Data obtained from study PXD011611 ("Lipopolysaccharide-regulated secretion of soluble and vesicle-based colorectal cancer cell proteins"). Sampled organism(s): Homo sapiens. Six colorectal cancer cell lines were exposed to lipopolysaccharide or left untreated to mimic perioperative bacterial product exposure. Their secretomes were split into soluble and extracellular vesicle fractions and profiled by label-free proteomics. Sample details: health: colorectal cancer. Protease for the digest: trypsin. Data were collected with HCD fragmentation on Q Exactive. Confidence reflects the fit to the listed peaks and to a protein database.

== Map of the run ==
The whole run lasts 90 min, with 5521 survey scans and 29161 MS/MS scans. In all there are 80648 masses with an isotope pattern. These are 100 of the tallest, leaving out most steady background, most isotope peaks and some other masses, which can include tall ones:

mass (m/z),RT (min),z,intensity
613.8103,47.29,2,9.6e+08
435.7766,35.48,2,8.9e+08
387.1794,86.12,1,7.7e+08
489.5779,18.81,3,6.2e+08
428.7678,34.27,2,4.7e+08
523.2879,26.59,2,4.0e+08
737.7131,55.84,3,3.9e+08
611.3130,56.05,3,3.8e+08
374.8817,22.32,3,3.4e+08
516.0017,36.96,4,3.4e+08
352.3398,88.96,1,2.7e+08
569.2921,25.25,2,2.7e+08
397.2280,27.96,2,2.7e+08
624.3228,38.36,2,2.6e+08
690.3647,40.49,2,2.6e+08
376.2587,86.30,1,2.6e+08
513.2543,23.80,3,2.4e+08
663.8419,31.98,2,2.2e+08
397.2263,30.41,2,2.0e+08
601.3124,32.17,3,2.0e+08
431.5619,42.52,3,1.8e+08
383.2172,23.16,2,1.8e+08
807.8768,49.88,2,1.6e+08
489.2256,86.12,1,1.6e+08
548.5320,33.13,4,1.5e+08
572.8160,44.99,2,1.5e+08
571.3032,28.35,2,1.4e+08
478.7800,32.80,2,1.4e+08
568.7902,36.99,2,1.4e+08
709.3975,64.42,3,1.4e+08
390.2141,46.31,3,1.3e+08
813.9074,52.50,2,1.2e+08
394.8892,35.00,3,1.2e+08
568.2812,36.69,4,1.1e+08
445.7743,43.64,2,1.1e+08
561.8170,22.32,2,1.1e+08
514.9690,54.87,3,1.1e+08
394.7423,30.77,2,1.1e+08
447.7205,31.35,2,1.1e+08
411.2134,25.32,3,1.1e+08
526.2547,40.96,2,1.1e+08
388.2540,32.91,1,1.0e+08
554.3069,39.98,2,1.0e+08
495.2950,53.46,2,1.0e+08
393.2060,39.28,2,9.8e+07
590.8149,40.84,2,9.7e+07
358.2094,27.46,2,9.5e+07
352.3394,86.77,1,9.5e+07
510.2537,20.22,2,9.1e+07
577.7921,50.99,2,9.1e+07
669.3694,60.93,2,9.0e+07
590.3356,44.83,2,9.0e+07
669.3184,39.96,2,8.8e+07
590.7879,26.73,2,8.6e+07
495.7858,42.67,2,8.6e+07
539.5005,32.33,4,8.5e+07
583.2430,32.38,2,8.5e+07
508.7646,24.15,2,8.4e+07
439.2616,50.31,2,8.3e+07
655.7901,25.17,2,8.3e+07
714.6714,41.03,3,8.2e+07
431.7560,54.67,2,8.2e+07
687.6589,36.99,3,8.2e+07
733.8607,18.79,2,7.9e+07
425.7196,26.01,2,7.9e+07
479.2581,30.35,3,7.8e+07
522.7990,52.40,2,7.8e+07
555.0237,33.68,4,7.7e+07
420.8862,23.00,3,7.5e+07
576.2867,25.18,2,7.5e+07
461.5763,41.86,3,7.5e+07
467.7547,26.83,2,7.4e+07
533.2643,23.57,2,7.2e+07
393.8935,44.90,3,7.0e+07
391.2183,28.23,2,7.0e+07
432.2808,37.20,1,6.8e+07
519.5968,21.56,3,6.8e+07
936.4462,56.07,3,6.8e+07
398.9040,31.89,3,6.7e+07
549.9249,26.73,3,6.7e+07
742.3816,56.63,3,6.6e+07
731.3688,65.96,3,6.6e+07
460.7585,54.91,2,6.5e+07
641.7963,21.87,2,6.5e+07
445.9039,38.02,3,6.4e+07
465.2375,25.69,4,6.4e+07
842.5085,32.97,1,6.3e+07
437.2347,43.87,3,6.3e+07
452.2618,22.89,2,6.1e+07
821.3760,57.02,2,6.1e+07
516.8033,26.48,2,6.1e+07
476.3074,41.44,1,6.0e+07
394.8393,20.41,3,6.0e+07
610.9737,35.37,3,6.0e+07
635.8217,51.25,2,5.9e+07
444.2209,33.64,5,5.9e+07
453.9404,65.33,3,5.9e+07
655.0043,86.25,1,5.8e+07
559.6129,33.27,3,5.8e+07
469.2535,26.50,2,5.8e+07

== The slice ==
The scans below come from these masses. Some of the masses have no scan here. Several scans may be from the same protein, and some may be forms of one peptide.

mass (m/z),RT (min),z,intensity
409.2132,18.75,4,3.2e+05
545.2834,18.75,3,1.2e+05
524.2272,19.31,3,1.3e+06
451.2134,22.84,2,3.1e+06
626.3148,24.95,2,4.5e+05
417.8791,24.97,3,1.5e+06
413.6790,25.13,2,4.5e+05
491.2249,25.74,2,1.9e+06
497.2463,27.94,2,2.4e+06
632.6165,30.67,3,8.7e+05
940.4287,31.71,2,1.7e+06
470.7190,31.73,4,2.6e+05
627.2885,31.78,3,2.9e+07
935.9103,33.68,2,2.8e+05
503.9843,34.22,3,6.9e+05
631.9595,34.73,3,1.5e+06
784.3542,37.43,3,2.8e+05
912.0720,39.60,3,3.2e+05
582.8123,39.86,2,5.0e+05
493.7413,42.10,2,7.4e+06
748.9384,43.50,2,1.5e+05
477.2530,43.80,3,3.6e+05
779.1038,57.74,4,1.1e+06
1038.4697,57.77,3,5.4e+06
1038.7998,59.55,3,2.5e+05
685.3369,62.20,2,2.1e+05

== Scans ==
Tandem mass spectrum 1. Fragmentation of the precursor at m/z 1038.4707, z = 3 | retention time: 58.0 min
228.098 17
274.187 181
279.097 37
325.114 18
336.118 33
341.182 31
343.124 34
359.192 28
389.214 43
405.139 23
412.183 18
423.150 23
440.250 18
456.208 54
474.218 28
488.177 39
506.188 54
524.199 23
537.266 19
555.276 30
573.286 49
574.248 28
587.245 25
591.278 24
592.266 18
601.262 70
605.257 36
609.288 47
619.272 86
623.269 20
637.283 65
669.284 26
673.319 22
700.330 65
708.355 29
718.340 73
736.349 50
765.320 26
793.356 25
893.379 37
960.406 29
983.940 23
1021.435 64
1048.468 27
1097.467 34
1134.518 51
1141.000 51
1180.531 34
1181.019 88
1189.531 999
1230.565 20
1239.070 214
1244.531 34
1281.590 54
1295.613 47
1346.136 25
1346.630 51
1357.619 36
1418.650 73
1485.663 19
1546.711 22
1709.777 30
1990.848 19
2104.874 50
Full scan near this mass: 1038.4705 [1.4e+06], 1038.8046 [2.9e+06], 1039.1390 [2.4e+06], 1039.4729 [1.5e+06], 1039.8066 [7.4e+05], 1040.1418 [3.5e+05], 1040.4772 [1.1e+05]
Assigned peaks: 274.187 -> y2 +VR, 389.214 -> y3 +D, 765.320 -> y6 +C[Carbamidomethyl]TD, 893.379 -> y7 +Q, 1021.435 -> y8 +Q, 1134.518 -> y9 +I, 1281.590 -> y10 +F, 1418.650 -> y11 +H, 1546.711 -> y12 +Q, 1709.777 -> y13 +Y, 983.940 -> y16++ +GAE, 1141.000 -> y19++ +GEQ, 1189.531 -> y20++ +P, 1239.070 -> y21++ +V, 1295.613 -> y22++ +I, 1346.136 -> y23++ +T, 279.097 -> b2 +YD, 336.118 -> b3 +G, 423.150 -> b4 +S, 524.199 -> b5 +T, 637.283 -> b6 +I, 736.349 -> b7 +V, 1180.531 -> y20-H2O++, 1181.019 -> y20-NH3++, 405.139 -> b4-H2O, 506.188 -> b5-H2O, 619.272 -> b6-H2O, 718.340 -> b7-H2O, 609.288 -> a6, 708.355 -> a7, 359.192 -> internal GSTI, 412.183 -> internal PGEQ, 1346.630 -> y23++ 13C
Sequence: YDGSTIVPGEQGAEYQHFIQQC[Carbamidomethyl]TDDVR
Confidence: 0.99
Protein: Coactosin-like protein (COTL1, Q14019)

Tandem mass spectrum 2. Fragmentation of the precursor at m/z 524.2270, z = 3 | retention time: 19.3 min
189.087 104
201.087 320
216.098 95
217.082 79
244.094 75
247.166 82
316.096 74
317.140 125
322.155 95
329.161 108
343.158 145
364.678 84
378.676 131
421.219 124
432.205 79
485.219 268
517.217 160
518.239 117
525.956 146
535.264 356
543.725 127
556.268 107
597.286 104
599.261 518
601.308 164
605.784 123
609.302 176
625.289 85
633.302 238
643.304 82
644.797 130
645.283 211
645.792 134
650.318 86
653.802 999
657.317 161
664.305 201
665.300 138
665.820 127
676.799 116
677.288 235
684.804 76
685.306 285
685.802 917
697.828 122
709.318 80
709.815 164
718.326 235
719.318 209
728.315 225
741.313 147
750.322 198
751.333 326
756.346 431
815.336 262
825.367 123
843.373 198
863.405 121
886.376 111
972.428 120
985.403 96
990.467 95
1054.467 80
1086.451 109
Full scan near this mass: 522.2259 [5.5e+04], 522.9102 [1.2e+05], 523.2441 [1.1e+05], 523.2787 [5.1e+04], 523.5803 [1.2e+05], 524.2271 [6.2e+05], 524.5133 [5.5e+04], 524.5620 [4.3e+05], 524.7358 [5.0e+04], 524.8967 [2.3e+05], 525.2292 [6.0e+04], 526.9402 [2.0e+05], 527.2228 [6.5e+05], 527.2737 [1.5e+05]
Assigned peaks: 322.155 -> y2 +M[Oxidation]R, 485.219 -> y3 +Y, 599.261 -> y4 +N, 728.315 -> y5 +E, 815.336 -> y6 +S, 886.376 -> y7 +A, 1054.467 -> y9 +PA, 605.784 -> y10++ +R, 685.802 -> y11++ +C[Carbamidomethyl], 750.322 -> y12++ +E, 201.087 -> b2 +AE, 517.217 -> b4 +C[Carbamidomethyl]R, 685.306 -> b6 +PA, 343.158 -> b6++, 756.346 -> b7 +A, 378.676 -> b7++, 843.373 -> b8 +S, 972.428 -> b9 +E, 1086.451 -> b10 +N, 543.725 -> b10++, 421.219 -> y3-CH4SO, 535.264 -> y4-CH4SO, 664.305 -> y5-CH4SO, 751.333 -> y6-CH4SO, 990.467 -> y9-CH4SO, 653.802 -> y11-CH4SO++, 676.799 -> y11-H2O++, 677.288 -> y11-NH3++, 718.326 -> y12-CH4SO++, 741.313 -> y12-H2O++, 825.367 -> b8-H2O, 657.317 -> a6, 189.087 -> internal SE-CO, 216.098 -> internal EN-CO, 217.082 -> internal SE, 244.094 -> internal EN, 317.140 -> internal C[Carbamidomethyl]R
Sequence: AEC[Carbamidomethyl]RPAASENYM[Oxidation]R
Confidence: 0.99
Protein: General transcription factor IIF subunit 2 (GTF2F2, P13984)

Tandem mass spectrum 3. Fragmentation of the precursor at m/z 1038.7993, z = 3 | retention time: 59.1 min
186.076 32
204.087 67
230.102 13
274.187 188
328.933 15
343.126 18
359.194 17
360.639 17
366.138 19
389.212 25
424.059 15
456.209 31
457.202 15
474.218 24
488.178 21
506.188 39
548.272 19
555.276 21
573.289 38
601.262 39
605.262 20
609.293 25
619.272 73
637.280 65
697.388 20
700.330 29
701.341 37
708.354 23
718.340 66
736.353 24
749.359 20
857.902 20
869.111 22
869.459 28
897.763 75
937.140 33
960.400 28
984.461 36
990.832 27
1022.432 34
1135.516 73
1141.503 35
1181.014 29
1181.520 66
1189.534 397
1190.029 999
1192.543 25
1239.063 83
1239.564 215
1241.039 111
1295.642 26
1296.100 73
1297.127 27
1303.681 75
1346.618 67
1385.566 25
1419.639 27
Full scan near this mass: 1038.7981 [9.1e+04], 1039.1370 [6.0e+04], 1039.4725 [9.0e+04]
Assigned peaks: 274.187 -> y2 +VR, 389.212 -> y3 +D, 1022.432 -> y8, 1135.516 -> y9 +I, 1419.639 -> y11 +HF, 1141.503 -> y19++, 1190.029 -> y20++ +P, 1239.564 -> y21++ +V, 1296.100 -> y22++ +I, 1346.618 -> y23++ +T, 637.280 -> b6, 736.353 -> b7 +V, 1181.014 -> y20-H2O++, 1181.520 -> y20-NH3++, 506.188 -> b5-H2O, 619.272 -> b6-H2O, 718.340 -> b7-H2O, 609.293 -> a6, 708.354 -> a7, 359.194 -> internal GSTI
Sequence: YDGSTIVPGEQGAEYQHFIQQ[Deamidated]C[Carbamidomethyl]TDDVR
Confidence: 0.45
Not ruled out: YDGSTIVPGEQGAEYQHFIQ[Deamidated]QC[Carbamidomethyl]TDDVR, 0.40
These differ only in where the modification sits.
Protein: Coactosin-like protein (COTL1, Q14019)

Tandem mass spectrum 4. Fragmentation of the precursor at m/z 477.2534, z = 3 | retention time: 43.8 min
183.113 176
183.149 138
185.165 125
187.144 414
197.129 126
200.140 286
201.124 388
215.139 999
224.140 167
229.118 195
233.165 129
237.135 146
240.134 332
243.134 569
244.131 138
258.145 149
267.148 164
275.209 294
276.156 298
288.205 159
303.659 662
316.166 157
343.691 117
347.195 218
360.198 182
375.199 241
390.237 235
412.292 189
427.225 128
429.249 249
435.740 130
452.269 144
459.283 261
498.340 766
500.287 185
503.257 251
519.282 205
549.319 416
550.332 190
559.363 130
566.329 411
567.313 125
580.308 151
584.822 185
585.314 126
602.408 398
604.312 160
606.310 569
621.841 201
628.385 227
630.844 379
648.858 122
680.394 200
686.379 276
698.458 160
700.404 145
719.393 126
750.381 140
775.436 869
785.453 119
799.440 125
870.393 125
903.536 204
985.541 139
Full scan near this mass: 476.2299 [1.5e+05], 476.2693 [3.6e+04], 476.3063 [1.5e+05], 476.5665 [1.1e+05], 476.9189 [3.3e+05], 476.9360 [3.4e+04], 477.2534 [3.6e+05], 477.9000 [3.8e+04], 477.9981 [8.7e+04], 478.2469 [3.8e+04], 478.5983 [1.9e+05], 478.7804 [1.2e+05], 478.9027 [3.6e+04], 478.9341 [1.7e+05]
Assigned peaks: -
Sequence: unknown

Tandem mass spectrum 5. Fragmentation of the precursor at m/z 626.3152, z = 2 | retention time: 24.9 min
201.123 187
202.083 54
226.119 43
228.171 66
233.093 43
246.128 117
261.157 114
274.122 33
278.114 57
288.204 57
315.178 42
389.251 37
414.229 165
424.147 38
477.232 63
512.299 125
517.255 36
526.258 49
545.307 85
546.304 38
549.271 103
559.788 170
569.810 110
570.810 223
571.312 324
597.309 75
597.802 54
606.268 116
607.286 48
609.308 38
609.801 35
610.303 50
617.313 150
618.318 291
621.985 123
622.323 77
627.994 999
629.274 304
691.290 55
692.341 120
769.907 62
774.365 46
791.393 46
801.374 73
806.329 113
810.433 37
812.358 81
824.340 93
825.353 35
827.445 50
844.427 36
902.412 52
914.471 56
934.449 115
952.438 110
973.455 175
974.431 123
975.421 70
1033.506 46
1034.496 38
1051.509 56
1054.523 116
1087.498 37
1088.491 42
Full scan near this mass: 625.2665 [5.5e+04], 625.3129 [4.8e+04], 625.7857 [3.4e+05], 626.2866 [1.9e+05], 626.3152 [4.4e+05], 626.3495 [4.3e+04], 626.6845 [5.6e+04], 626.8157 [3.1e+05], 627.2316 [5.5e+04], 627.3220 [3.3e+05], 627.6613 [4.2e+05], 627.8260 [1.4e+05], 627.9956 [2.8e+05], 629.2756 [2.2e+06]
Assigned peaks: 261.157 -> y2 +NK, 477.232 -> y4 +SE, 606.268 -> y5 +E, 824.340 -> y6 +W[Dioxidation], 952.438 -> y7 +K, 1051.509 -> y8 +V, 526.258 -> y8++, 201.123 -> b2 +SL, 806.329 -> y6-H2O, 1033.506 -> y8-H2O, 517.255 -> y8-H2O++, 844.427 -> b7-H2O, 973.455 -> b8-H2O, 1087.498 -> b9-H2O, 1088.491 -> b9-NH3, 617.313 -> precursor-H2O++
Sequence: SLVKW[Dioxidation]ESENK
Confidence: 0.90
Protein: Cellular retinoic acid-binding protein 2 (CRABP2, P29373)

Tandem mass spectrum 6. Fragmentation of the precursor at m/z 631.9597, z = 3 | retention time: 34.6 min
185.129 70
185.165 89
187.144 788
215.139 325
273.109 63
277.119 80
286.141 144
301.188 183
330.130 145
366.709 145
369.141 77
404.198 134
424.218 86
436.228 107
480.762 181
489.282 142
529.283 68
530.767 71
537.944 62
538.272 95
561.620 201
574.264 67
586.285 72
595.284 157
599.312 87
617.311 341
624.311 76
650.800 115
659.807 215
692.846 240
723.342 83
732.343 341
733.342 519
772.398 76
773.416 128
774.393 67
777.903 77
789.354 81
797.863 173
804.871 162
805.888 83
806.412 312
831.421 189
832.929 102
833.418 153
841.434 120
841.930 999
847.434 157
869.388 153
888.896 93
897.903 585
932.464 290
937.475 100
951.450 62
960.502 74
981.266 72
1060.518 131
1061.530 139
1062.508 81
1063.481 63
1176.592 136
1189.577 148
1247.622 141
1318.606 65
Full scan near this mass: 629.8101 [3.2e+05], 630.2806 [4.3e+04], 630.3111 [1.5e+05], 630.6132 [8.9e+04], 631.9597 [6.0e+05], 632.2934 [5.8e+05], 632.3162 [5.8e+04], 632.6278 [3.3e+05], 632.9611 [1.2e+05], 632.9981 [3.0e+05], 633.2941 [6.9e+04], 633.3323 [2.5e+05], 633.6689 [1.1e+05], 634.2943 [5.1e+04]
Assigned peaks: 404.198 -> y3 +PC[Carbamidomethyl]K, 617.311 -> y5 +GR, 732.343 -> y6 +D, 831.421 -> y7 +V, 932.464 -> y8 +T, 1060.518 -> y9 +Q, 530.767 -> y9++, 1189.577 -> y10 +E, 595.284 -> y10++, 1318.606 -> y11 +E, 659.807 -> y11++, 733.342 -> y12++ +F, 804.871 -> y13++ +E[Methyl], 869.388 -> y14++ +E, 897.903 -> y15++ +G, 286.141 -> b3 +VGE, 586.285 -> y10-H2O++, 650.800 -> y11-H2O++, 888.896 -> y15-H2O++, 330.130 -> internal GEE[Methyl], 1061.530 -> y9 13C
Sequence: VGEE[Methyl]FEEQTVDGRPC[Carbamidomethyl]K
Confidence: 0.80
Not ruled out: VGE[Methyl]EFEEQTVDGRPC[Carbamidomethyl]K, 0.10
These differ only in where the modification sits.
Protein: Cellular retinoic acid-binding protein 2 (CRABP2, P29373)

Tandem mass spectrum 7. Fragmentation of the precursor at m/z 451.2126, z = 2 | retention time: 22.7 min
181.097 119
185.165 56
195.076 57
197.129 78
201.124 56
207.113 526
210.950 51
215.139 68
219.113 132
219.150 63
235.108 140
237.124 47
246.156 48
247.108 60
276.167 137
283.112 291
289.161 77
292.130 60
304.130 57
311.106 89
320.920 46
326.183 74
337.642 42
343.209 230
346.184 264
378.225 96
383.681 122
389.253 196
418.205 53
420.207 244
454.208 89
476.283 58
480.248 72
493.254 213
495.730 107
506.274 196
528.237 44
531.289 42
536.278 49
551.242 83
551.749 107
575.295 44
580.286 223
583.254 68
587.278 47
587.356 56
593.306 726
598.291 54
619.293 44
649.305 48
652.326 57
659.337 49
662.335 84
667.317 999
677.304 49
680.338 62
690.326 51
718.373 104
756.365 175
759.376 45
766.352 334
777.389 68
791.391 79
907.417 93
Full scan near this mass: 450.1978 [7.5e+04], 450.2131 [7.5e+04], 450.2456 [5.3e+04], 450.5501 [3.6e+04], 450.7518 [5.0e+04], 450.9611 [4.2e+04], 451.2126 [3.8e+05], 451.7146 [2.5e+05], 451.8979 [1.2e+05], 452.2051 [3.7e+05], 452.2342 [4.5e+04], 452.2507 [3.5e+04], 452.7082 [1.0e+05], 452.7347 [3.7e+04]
Assigned peaks: 289.161 -> y3 +GGR, 346.184 -> y4 +G, 493.254 -> y5 +F, 580.286 -> y6 +S, 667.317 -> y7 +S, 235.108 -> b2 +AY, 649.305 -> y7-H2O, 304.130 -> b3-H2O, 207.113 -> a2, 292.130 -> internal SFG
Sequence: AYSSFGGGR
Confidence: 0.99
Protein: Eukaryotic translation initiation factor 4H (EIF4H, Q15056)
Looks chimeric with: M[Oxidation]YSYPAR, 2+, precursor 452.21. Ions: 246.156 -> y2, 311.106 -> b2, 343.209 -> y3, 506.274 -> y4, 593.306 -> y5, 756.365 -> y6

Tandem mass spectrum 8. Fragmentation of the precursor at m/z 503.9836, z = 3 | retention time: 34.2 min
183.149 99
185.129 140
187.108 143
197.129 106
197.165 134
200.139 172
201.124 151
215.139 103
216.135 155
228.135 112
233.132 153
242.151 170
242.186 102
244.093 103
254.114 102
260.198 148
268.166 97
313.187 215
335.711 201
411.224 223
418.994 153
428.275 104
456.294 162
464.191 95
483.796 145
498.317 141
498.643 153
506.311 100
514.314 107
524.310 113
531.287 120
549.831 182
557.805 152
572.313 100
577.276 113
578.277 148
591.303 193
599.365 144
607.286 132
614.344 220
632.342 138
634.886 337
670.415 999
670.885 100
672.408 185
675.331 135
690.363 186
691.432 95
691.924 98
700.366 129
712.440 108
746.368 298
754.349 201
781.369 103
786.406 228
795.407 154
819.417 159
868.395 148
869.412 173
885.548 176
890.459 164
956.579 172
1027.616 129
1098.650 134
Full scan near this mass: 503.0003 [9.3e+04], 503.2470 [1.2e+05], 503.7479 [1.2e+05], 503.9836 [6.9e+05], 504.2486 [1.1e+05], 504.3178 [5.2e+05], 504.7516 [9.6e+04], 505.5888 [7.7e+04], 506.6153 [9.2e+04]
Assigned peaks: 260.198 -> y2 +IK, 670.415 -> y6, 335.711 -> y6++, 885.548 -> y8 +SK, 956.579 -> y9 +A, 1027.616 -> y10 +A, 514.314 -> y10++, 1098.650 -> y11 +A, 549.831 -> y11++, 599.365 -> y12++ +V, 634.886 -> y13++ +A, 691.432 -> y14++ +I, 242.186 -> b2 +KI, 712.440 -> b8, 498.317 -> precursor-NH3+++, 242.151 -> internal AVA, 268.166 -> internal PAV, 313.187 -> internal SKP, 411.224 -> internal PAVE[Methyl], 524.310 -> internal PAVE[Methyl]I
Sequence: KIAVAAASKPAVE[Methyl]IK
Confidence: 0.85
Protein: Cellular retinoic acid-binding protein 2 (CRABP2, P29373)

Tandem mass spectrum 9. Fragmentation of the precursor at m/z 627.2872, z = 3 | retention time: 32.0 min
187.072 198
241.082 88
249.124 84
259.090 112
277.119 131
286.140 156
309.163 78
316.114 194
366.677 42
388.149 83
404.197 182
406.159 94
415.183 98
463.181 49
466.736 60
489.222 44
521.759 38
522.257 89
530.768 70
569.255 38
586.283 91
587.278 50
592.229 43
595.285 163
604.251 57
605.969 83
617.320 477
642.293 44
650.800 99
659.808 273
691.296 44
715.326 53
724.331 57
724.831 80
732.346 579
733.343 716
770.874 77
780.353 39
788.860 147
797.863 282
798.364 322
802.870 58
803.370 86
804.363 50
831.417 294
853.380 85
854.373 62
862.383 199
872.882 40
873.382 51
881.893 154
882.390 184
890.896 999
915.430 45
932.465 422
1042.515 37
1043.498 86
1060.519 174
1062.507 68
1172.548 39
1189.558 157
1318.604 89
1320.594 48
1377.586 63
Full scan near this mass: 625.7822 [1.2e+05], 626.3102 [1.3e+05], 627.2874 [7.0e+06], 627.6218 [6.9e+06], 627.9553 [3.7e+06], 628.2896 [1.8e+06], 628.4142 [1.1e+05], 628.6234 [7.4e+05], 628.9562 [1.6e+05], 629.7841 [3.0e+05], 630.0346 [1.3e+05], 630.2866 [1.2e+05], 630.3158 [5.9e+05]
Assigned peaks: 404.197 -> y3 +PC[Carbamidomethyl]K, 617.320 -> y5 +GR, 309.163 -> y5++, 732.346 -> y6 +D, 366.677 -> y6++, 831.417 -> y7 +V, 932.465 -> y8 +T, 466.736 -> y8++, 1060.519 -> y9 +Q, 530.768 -> y9++, 1189.558 -> y10 +E, 595.285 -> y10++, 1318.604 -> y11 +E, 659.808 -> y11++, 733.343 -> y12++ +F, 797.863 -> y13++ +E, 862.383 -> y14++ +E, 890.896 -> y15++ +G, 286.140 -> b3 +VGE, 415.183 -> b4 +E, 691.296 -> b6 +FE, 715.326 -> y6-NH3, 915.430 -> y8-NH3, 1042.515 -> y9-H2O, 1043.498 -> y9-NH3, 521.759 -> y9-H2O++, 522.257 -> y9-NH3++, 1172.548 -> y10-NH3, 586.283 -> y10-H2O++, 650.800 -> y11-H2O++, 724.331 -> y12-H2O++, 724.831 -> y12-NH3++, 788.860 -> y13-H2O++, 853.380 -> y14-H2O++, 881.893 -> y15-H2O++, 882.390 -> y15-NH3++, 187.072 -> internal GE, 249.124 -> internal EF-CO, 277.119 -> internal EF, 316.114 -> internal GEE, 388.149 -> internal EEF-H2O, 406.159 -> internal EEF, 463.181 -> internal GEEF, 798.364 -> y13++ 13C
Sequence: VGEEFEEQTVDGRPC[Carbamidomethyl]K
Confidence: 0.99
Protein: Cellular retinoic acid-binding protein 2 (CRABP2, P29373)

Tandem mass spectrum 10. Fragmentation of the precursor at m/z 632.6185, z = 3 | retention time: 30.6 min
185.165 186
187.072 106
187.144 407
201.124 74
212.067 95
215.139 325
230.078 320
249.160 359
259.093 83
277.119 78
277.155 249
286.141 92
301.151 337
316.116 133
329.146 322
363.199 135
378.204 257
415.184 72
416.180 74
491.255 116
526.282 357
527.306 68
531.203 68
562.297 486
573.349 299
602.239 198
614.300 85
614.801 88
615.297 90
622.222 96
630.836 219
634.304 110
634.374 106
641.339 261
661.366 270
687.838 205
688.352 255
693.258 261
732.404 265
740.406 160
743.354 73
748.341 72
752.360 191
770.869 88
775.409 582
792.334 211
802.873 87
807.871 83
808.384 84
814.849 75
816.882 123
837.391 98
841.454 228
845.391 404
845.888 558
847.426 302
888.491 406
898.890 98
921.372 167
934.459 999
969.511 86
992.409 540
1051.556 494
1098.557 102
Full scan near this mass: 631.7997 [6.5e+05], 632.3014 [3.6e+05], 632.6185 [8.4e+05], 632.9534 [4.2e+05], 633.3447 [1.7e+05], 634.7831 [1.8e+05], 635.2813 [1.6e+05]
Assigned peaks: -
Sequence: no confident match

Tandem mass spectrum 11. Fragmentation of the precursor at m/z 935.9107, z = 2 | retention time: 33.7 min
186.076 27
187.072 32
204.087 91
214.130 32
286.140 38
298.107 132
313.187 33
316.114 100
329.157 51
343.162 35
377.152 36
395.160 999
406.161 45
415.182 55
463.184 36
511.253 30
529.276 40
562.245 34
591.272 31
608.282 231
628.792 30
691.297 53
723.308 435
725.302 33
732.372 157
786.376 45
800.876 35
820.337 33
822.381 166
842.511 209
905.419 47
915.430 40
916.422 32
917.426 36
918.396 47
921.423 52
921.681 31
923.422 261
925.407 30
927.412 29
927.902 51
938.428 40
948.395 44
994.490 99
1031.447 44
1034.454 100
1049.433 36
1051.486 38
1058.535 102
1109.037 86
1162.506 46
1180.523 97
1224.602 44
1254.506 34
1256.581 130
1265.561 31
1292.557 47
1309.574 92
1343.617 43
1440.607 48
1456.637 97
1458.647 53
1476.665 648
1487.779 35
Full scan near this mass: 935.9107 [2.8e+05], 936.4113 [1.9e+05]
Compared with scan 9, the neutral mass is about 9.03 Da lighter. Shared peaks include that scan's b3, b4 and b6. Shifted by that mass: scan 9's y3 to 395.160, y5 to 608.282, y6 to 723.308, y7 to 822.381, y8 to 923.422.
Assigned peaks: 298.107 -> y2 +C[Trioxidation]K, 395.160 -> y3 +P, 608.282 -> y5 +GR, 723.308 -> y6 +D, 822.381 -> y7 +V, 923.422 -> y8 +T, 1051.486 -> y9 +Q, 1180.523 -> y10 +E, 1309.574 -> y11 +E, 1456.637 -> y12 +F, 286.140 -> b3 +VGE, 415.182 -> b4 +E, 562.245 -> b5 +F, 691.297 -> b6 +E, 820.337 -> b7 +E, 948.395 -> b8 +Q, 1049.433 -> b9 +T, 1476.665 -> b13, 377.152 -> y3-H2O, 905.419 -> y8-H2O, 1034.454 -> y9-NH3, 1162.506 -> y10-H2O, 1292.557 -> y11-NH3, 1031.447 -> b9-H2O, 1458.647 -> b13-H2O, 927.412 -> precursor-NH3++, 187.072 -> internal GE, 214.130 -> internal GR, 316.114 -> internal GEE, 329.157 -> internal DGR, 406.161 -> internal EEF, 463.184 -> internal GEEF
Sequence: VGEEFEEQTVDGRPC[Trioxidation]K
Confidence: 0.85
Protein: Cellular retinoic acid-binding protein 2 (CRABP2, P29373)

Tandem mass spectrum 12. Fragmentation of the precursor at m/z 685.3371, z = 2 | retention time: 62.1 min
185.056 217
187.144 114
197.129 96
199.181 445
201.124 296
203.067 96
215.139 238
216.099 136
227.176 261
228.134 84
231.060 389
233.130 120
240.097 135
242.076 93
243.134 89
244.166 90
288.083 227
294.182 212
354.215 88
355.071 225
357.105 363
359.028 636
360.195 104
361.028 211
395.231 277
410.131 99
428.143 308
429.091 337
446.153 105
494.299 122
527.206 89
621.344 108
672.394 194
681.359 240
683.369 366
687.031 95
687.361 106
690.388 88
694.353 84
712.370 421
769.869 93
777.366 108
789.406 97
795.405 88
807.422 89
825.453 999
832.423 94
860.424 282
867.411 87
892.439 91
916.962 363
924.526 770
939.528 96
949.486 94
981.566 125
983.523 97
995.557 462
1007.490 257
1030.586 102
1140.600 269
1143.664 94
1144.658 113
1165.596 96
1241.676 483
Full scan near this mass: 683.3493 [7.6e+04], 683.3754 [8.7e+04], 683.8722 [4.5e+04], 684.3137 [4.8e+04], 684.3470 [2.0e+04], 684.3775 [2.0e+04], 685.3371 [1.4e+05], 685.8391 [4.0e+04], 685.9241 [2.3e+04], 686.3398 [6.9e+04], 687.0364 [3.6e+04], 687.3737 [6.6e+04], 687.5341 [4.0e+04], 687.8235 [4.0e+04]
Assigned peaks: 294.182 -> y2 +FK, 395.231 -> y3 +T, 494.299 -> y4 +V, 712.370 -> y5 +W[Dioxidation], 825.453 -> y6 +I, 924.526 -> y7 +V, 995.557 -> y8 +A, 231.060 -> b2 +DD, 288.083 -> b3 +G, 446.153 -> b5 +SA, 694.353 -> y5-H2O, 357.105 -> b4-H2O, 428.143 -> b5-H2O, 527.206 -> b6-H2O, 203.067 -> a2, 216.099 -> internal GSA
Sequence: DDGSAVIW[Dioxidation]VTFK
Confidence: 0.90
Protein: Coactosin-like protein (COTL1, Q14019)

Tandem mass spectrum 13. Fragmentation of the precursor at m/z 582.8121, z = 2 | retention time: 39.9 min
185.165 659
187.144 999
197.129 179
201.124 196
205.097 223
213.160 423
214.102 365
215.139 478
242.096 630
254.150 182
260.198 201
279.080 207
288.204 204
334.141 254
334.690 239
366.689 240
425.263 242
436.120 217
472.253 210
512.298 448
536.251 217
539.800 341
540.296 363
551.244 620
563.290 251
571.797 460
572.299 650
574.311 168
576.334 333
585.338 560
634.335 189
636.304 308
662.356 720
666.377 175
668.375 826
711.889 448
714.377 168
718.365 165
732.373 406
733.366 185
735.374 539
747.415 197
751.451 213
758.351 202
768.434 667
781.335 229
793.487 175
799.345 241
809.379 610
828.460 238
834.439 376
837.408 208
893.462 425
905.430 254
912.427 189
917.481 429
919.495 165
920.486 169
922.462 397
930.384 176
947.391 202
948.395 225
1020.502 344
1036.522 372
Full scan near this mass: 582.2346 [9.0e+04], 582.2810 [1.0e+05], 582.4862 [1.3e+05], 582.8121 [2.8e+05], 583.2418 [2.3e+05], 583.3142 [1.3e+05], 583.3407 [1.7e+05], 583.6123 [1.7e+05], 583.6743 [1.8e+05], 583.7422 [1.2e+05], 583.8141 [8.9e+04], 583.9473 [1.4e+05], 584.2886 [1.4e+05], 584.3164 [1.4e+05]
Assigned peaks: 260.198 -> y2 +IK, 893.462 -> y7, 1036.522 -> y8 +E[Methyl], 758.351 -> b6, 905.430 -> b7 +F, 254.150 -> b2-H2O
Sequence: KE[Methyl]LEEDFIK
Confidence: 0.40
Protein: Coactosin-like protein (COTL1, Q14019), if the peptide is right

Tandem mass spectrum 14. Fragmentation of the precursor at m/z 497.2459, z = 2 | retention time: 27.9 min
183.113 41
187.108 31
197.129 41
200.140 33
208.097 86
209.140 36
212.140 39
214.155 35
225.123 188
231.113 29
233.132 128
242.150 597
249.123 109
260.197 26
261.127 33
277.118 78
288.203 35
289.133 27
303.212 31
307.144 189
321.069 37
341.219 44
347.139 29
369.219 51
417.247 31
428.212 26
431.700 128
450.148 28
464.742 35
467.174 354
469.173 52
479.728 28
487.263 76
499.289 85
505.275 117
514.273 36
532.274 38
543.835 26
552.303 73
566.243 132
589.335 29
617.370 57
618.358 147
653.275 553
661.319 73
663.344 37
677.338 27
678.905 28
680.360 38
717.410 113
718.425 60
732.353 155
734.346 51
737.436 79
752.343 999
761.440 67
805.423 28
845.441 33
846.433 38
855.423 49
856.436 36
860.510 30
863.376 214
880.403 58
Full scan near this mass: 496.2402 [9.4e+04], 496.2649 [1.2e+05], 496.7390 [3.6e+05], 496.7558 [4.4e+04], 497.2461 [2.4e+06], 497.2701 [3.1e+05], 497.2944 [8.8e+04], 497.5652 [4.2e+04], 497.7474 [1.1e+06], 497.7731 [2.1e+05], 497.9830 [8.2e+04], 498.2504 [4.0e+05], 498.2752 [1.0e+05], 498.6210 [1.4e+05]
Assigned peaks: 307.144 -> y2 +C[Carbamidomethyl]K, 467.174 -> y3 +C[Carbamidomethyl], 566.243 -> y4 +V, 653.275 -> y5 +S, 752.343 -> y6 +V, 880.403 -> y7 +Q, 242.150 -> b2 +LQ, 341.219 -> b3 +V, 289.133 -> y2-H2O, 450.148 -> y3-NH3, 863.376 -> y7-NH3, 431.700 -> y7-H2O++, 225.123 -> b2-NH3, 214.155 -> a2, 187.108 -> internal VS, 321.069 -> internal C[Carbamidomethyl]C[Carbamidomethyl], 347.139 -> internal SVC[Carbamidomethyl]
Sequence: LQVSVC[Carbamidomethyl]C[Carbamidomethyl]K
Confidence: 0.99
Protein: Ephrin-A4 (EFNA4, P52798)
Looks chimeric with: M[Oxidation]LAEDELR, 2+, precursor 496.74. Ions: 261.127 -> b2, 288.203 -> y2, 417.247 -> y3, 532.274 -> y4, 661.319 -> y5, 732.353 -> y6, 845.441 -> y7

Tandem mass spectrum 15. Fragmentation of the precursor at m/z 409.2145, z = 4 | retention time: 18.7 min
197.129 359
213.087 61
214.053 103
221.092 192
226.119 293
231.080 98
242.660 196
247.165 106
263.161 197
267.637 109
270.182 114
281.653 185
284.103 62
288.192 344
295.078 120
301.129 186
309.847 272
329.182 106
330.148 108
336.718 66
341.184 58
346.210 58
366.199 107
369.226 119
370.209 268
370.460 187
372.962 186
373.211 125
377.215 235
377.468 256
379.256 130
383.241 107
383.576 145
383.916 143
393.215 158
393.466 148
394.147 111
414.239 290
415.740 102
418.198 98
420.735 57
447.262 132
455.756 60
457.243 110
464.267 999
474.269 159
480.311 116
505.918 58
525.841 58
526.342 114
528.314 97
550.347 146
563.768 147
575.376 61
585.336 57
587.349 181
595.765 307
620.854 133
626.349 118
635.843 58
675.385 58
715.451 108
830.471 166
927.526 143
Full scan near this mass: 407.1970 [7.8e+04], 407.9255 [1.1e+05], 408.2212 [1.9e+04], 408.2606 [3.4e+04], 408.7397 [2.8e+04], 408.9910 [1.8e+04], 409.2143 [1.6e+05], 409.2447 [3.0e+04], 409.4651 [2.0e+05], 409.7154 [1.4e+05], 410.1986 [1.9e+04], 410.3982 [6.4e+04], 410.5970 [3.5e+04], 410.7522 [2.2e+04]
Assigned peaks: 346.210 -> y3 +QAK, 474.269 -> y4 +Q, 587.349 -> y5 +I, 715.451 -> y6 +K, 830.471 -> y7 +D, 415.740 -> y7++, 927.526 -> y8 +P, 464.267 -> y8++, 309.847 -> y8+++, 528.314 -> y9++ +K, 585.336 -> y10++ +N, 620.854 -> y11++ +A, 414.239 -> y11+++, 447.262 -> y12+++ +V, 295.078 -> b2 +M[Oxidation]M[Oxidation], 394.147 -> b3 +V, 329.182 -> y3-NH3, 457.243 -> y4-NH3, 455.756 -> y8-NH3++, 231.080 -> b2-CH4SO, 330.148 -> b3-CH4SO, 393.215 -> precursor-CH4SO++++, 341.184 -> internal KPD, 370.209 -> internal IQQ, 393.466 -> precursor-CH4SO++++ 13C
Sequence: M[Oxidation]M[Oxidation]VANKPDKIQQAK
Confidence: 0.99
Protein: Sorting nexin-2 (SNX2, O60749)

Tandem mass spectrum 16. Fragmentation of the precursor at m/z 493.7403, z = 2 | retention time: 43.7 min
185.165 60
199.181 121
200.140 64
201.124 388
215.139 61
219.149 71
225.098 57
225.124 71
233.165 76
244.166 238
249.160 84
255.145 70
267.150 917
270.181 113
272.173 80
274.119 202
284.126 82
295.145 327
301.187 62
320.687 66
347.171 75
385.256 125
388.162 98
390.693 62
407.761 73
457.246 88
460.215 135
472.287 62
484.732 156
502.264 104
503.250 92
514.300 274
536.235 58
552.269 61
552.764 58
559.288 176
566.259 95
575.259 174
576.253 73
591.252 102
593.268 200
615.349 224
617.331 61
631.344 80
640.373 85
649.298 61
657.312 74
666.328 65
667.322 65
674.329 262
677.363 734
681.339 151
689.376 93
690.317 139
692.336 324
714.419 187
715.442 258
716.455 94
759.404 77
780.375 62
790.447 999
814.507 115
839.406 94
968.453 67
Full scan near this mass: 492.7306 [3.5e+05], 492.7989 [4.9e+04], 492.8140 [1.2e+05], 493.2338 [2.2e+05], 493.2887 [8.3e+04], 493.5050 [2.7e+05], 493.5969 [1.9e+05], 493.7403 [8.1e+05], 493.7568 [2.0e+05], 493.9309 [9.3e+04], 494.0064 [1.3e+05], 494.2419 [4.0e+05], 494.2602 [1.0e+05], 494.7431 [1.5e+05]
Assigned peaks: -
Sequence: unknown

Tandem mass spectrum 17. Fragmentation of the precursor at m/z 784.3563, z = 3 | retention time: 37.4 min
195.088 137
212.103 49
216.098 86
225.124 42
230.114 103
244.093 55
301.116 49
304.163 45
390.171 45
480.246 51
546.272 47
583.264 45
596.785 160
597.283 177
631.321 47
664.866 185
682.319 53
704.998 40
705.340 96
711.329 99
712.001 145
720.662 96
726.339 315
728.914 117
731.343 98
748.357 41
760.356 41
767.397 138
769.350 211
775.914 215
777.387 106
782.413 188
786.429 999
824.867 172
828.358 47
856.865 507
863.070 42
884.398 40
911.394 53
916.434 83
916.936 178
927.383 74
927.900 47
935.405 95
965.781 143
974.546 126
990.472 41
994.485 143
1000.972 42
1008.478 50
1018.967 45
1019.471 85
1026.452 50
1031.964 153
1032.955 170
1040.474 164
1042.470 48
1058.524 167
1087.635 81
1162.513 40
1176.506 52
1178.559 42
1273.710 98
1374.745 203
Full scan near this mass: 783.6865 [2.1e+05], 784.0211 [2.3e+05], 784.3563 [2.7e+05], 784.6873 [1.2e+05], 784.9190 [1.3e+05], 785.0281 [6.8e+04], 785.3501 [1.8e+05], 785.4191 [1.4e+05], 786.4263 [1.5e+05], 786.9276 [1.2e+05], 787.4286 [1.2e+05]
Assigned peaks: 304.163 -> y2 +ER, 760.356 -> y6, 596.785 -> y9++ +FRE, 828.358 -> y13++, 856.865 -> y14++ +G, 480.246 -> b5, 824.867 -> y14-CH4SO++, 597.283 -> y9++ 13C
Sequence: DGPPLRGSNM[Oxidation]DFREPTEEER with an M+3 precursor
Confidence: 0.60
Not ruled out: DGPPLRGSN[Deamidated]M[Oxidation]DFREPTEEER with an M+2 precursor, 0.20
The 1 Da shift has two readings: isotope or deamidation.
Protein: Eukaryotic translation initiation factor 4H (EIF4H, Q15056), if the peptide is right

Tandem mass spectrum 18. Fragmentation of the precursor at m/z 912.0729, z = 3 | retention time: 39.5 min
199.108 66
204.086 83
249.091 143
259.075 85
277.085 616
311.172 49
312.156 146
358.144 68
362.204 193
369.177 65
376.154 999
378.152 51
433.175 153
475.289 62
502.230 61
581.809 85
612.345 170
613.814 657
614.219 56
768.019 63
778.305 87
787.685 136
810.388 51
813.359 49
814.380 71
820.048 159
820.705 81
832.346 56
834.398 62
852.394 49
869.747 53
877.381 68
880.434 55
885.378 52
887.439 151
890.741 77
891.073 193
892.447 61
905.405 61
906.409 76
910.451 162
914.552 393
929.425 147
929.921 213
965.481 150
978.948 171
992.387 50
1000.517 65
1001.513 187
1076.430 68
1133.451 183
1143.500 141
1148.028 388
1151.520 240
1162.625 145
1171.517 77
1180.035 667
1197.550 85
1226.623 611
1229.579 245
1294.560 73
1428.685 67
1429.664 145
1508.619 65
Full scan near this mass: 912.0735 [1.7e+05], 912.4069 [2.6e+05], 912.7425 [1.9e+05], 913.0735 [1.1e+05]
Assigned peaks: 362.204 -> y4, 475.289 -> y5 +L, 612.345 -> y6 +H, 887.439 -> y8 +M[Oxidation]Q, 1000.517 -> y9 +L, 1226.623 -> y11 +PE, 613.814 -> y11++, 1428.685 -> y13 +SD, 929.425 -> y17++, 978.948 -> y18++ +V, 778.305 -> b7, 877.381 -> b8 +V, 1294.560 -> b24++, 1162.625 -> y11-CH4SO, 834.398 -> y15-H2O++, 890.741 -> precursor-CH4SO+++, 906.409 -> precursor-NH3+++, 891.073 -> precursor-CH4SO+++ 13C, 929.921 -> y17++ 13C
Sequence: MEVGPTM[Dioxidation]VGDEQSDPELM[Oxidation]QHLGASK
Confidence: 0.25
Not ruled out: M[Dioxidation]EVGPTMVGDEQSDPELM[Oxidation]QHLGASK, 0.10
These differ only in where the modification sits.
Protein: GTP cyclohydrolase 1 feedback regulatory protein (GCHFR, P30047), if the peptide is right

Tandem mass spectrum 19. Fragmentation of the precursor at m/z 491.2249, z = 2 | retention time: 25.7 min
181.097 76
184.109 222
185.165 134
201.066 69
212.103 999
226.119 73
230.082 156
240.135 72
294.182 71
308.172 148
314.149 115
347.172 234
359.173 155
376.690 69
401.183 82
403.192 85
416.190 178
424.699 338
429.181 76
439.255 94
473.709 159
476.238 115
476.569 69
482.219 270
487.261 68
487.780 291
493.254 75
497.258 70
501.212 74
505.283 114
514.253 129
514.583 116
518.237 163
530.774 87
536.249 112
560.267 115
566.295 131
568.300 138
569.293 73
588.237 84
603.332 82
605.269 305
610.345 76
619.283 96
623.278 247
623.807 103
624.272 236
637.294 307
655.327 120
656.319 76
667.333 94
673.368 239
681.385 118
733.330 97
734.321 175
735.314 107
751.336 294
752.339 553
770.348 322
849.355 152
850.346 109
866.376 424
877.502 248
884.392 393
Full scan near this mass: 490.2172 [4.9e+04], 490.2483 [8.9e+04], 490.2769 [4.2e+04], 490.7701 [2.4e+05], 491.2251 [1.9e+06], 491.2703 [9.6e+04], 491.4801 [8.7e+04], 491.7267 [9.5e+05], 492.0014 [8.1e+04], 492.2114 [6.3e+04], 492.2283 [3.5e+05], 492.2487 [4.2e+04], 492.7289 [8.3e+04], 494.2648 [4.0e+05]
Assigned peaks: 536.249 -> y4, 623.278 -> y5 +S, 770.348 -> y6 +F, 884.392 -> y7 +N, 212.103 -> b2 +PN, 359.173 -> b3 +F, 347.172 -> y2-H2O, 518.237 -> y4-H2O, 605.269 -> y5-H2O, 752.339 -> y6-H2O, 866.376 -> y7-H2O, 429.181 -> b4-NH3, 184.109 -> a2, 482.219 -> precursor-H2O++
Sequence: PNFSGNW[Dioxidation]K
Confidence: 0.85
Protein: Cellular retinoic acid-binding protein 2 (CRABP2, P29373)

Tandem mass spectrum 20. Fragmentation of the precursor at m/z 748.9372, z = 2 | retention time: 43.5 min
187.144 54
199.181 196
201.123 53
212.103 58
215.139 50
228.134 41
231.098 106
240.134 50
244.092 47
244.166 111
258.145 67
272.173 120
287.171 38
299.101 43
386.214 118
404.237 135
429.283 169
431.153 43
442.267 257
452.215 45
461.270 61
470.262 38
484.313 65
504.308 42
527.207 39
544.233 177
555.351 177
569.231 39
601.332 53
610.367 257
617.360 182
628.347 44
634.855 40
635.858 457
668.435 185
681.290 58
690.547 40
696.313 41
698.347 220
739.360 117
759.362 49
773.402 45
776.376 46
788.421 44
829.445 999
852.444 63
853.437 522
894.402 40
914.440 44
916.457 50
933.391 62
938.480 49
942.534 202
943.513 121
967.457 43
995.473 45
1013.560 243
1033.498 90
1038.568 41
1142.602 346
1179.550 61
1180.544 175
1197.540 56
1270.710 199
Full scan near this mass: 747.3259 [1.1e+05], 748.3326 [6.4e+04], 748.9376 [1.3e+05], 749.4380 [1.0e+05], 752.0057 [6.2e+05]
Assigned peaks: 461.270 -> y4, 617.360 -> y6 +GV, 829.445 -> y8 +PD, 942.534 -> y9 +L, 1013.560 -> y10 +A, 1142.602 -> y11 +E, 1270.710 -> y12 +K, 635.858 -> y12++, 484.313 -> b4, 555.351 -> b5 +A, 668.435 -> b6 +L, 199.181 -> a2, 201.123 -> internal IS, 228.134 -> internal NI, 240.134 -> internal KE-H2O, 258.145 -> internal KE, 442.267 -> internal IKEA
Sequence: IIKEALPDGVNISK
Confidence: 0.99
Protein: DNA polymerase epsilon subunit 3 (POLE3, Q9NRF9)

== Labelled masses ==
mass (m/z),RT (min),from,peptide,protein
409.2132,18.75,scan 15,M[Oxidation]M[Oxidation]VANKPDKIQQAK,SNX2
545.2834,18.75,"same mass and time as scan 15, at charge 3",M[Oxidation]M[Oxidation]VANKPDKIQQAK,SNX2
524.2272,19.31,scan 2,AEC[Carbamidomethyl]RPAASENYM[Oxidation]R,GTF2F2
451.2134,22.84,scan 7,AYSSFGGGR,EIF4H
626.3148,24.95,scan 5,SLVKW[Dioxidation]ESENK,CRABP2
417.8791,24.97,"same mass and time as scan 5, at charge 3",SLVKW[Dioxidation]ESENK,CRABP2
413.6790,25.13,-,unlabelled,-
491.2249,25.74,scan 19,PNFSGNW[Dioxidation]K,CRABP2
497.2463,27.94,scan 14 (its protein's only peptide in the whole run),LQVSVC[Carbamidomethyl]C[Carbamidomethyl]K,EFNA4 (rests on one peptide)
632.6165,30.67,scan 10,unlabelled,-
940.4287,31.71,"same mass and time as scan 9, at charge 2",VGEEFEEQTVDGRPC[Carbamidomethyl]K,CRABP2
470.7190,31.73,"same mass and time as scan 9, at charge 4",VGEEFEEQTVDGRPC[Carbamidomethyl]K,CRABP2
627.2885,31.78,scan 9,VGEEFEEQTVDGRPC[Carbamidomethyl]K,CRABP2
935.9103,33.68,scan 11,VGEEFEEQTVDGRPC[Trioxidation]K,CRABP2
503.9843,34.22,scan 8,KIAVAAASKPAVE[Methyl]IK,CRABP2
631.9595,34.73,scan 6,VGEE[Methyl]FEEQTVDGRPC[Carbamidomethyl]K (site uncertain),CRABP2
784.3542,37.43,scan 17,DGPPLRGSNM[Oxidation]DFREPTEEER with an M+3 precursor (uncertain),"EIF4H, if the peptide is right"
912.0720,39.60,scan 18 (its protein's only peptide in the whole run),MEVGPTM[Dioxidation]VGDEQSDPELM[Oxidation]QHLGASK (only a guess),"GCHFR, if the peptide is right (rests on one peptide)"
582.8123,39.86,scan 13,KE[Methyl]LEEDFIK (only a guess),"COTL1, if the peptide is right"
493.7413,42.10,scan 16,unlabelled,-
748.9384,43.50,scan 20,IIKEALPDGVNISK,POLE3
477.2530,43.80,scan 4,unlabelled,-
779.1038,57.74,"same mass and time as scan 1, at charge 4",YDGSTIVPGEQGAEYQHFIQQC[Carbamidomethyl]TDDVR,COTL1
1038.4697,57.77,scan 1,YDGSTIVPGEQGAEYQHFIQQC[Carbamidomethyl]TDDVR,COTL1
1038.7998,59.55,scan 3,YDGSTIVPGEQGAEYQHFIQQ[Deamidated]C[Carbamidomethyl]TDDVR (site uncertain),COTL1
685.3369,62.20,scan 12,DDGSAVIW[Dioxidation]VTFK,COTL1

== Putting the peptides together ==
- Scans 1, 3 and 12: 2 peptides of Coactosin-like protein (COTL1, Q14019). These scans cover residues 19-57 of its 142 residues. Scan 13 may belong here too.
- Scans 5, 6, 8, 9, 11 and 19: 4 peptides of Cellular retinoic acid-binding protein 2 (CRABP2, P29373). These scans cover residues 2-9, 31-45 and 68-93 of its 138 residues.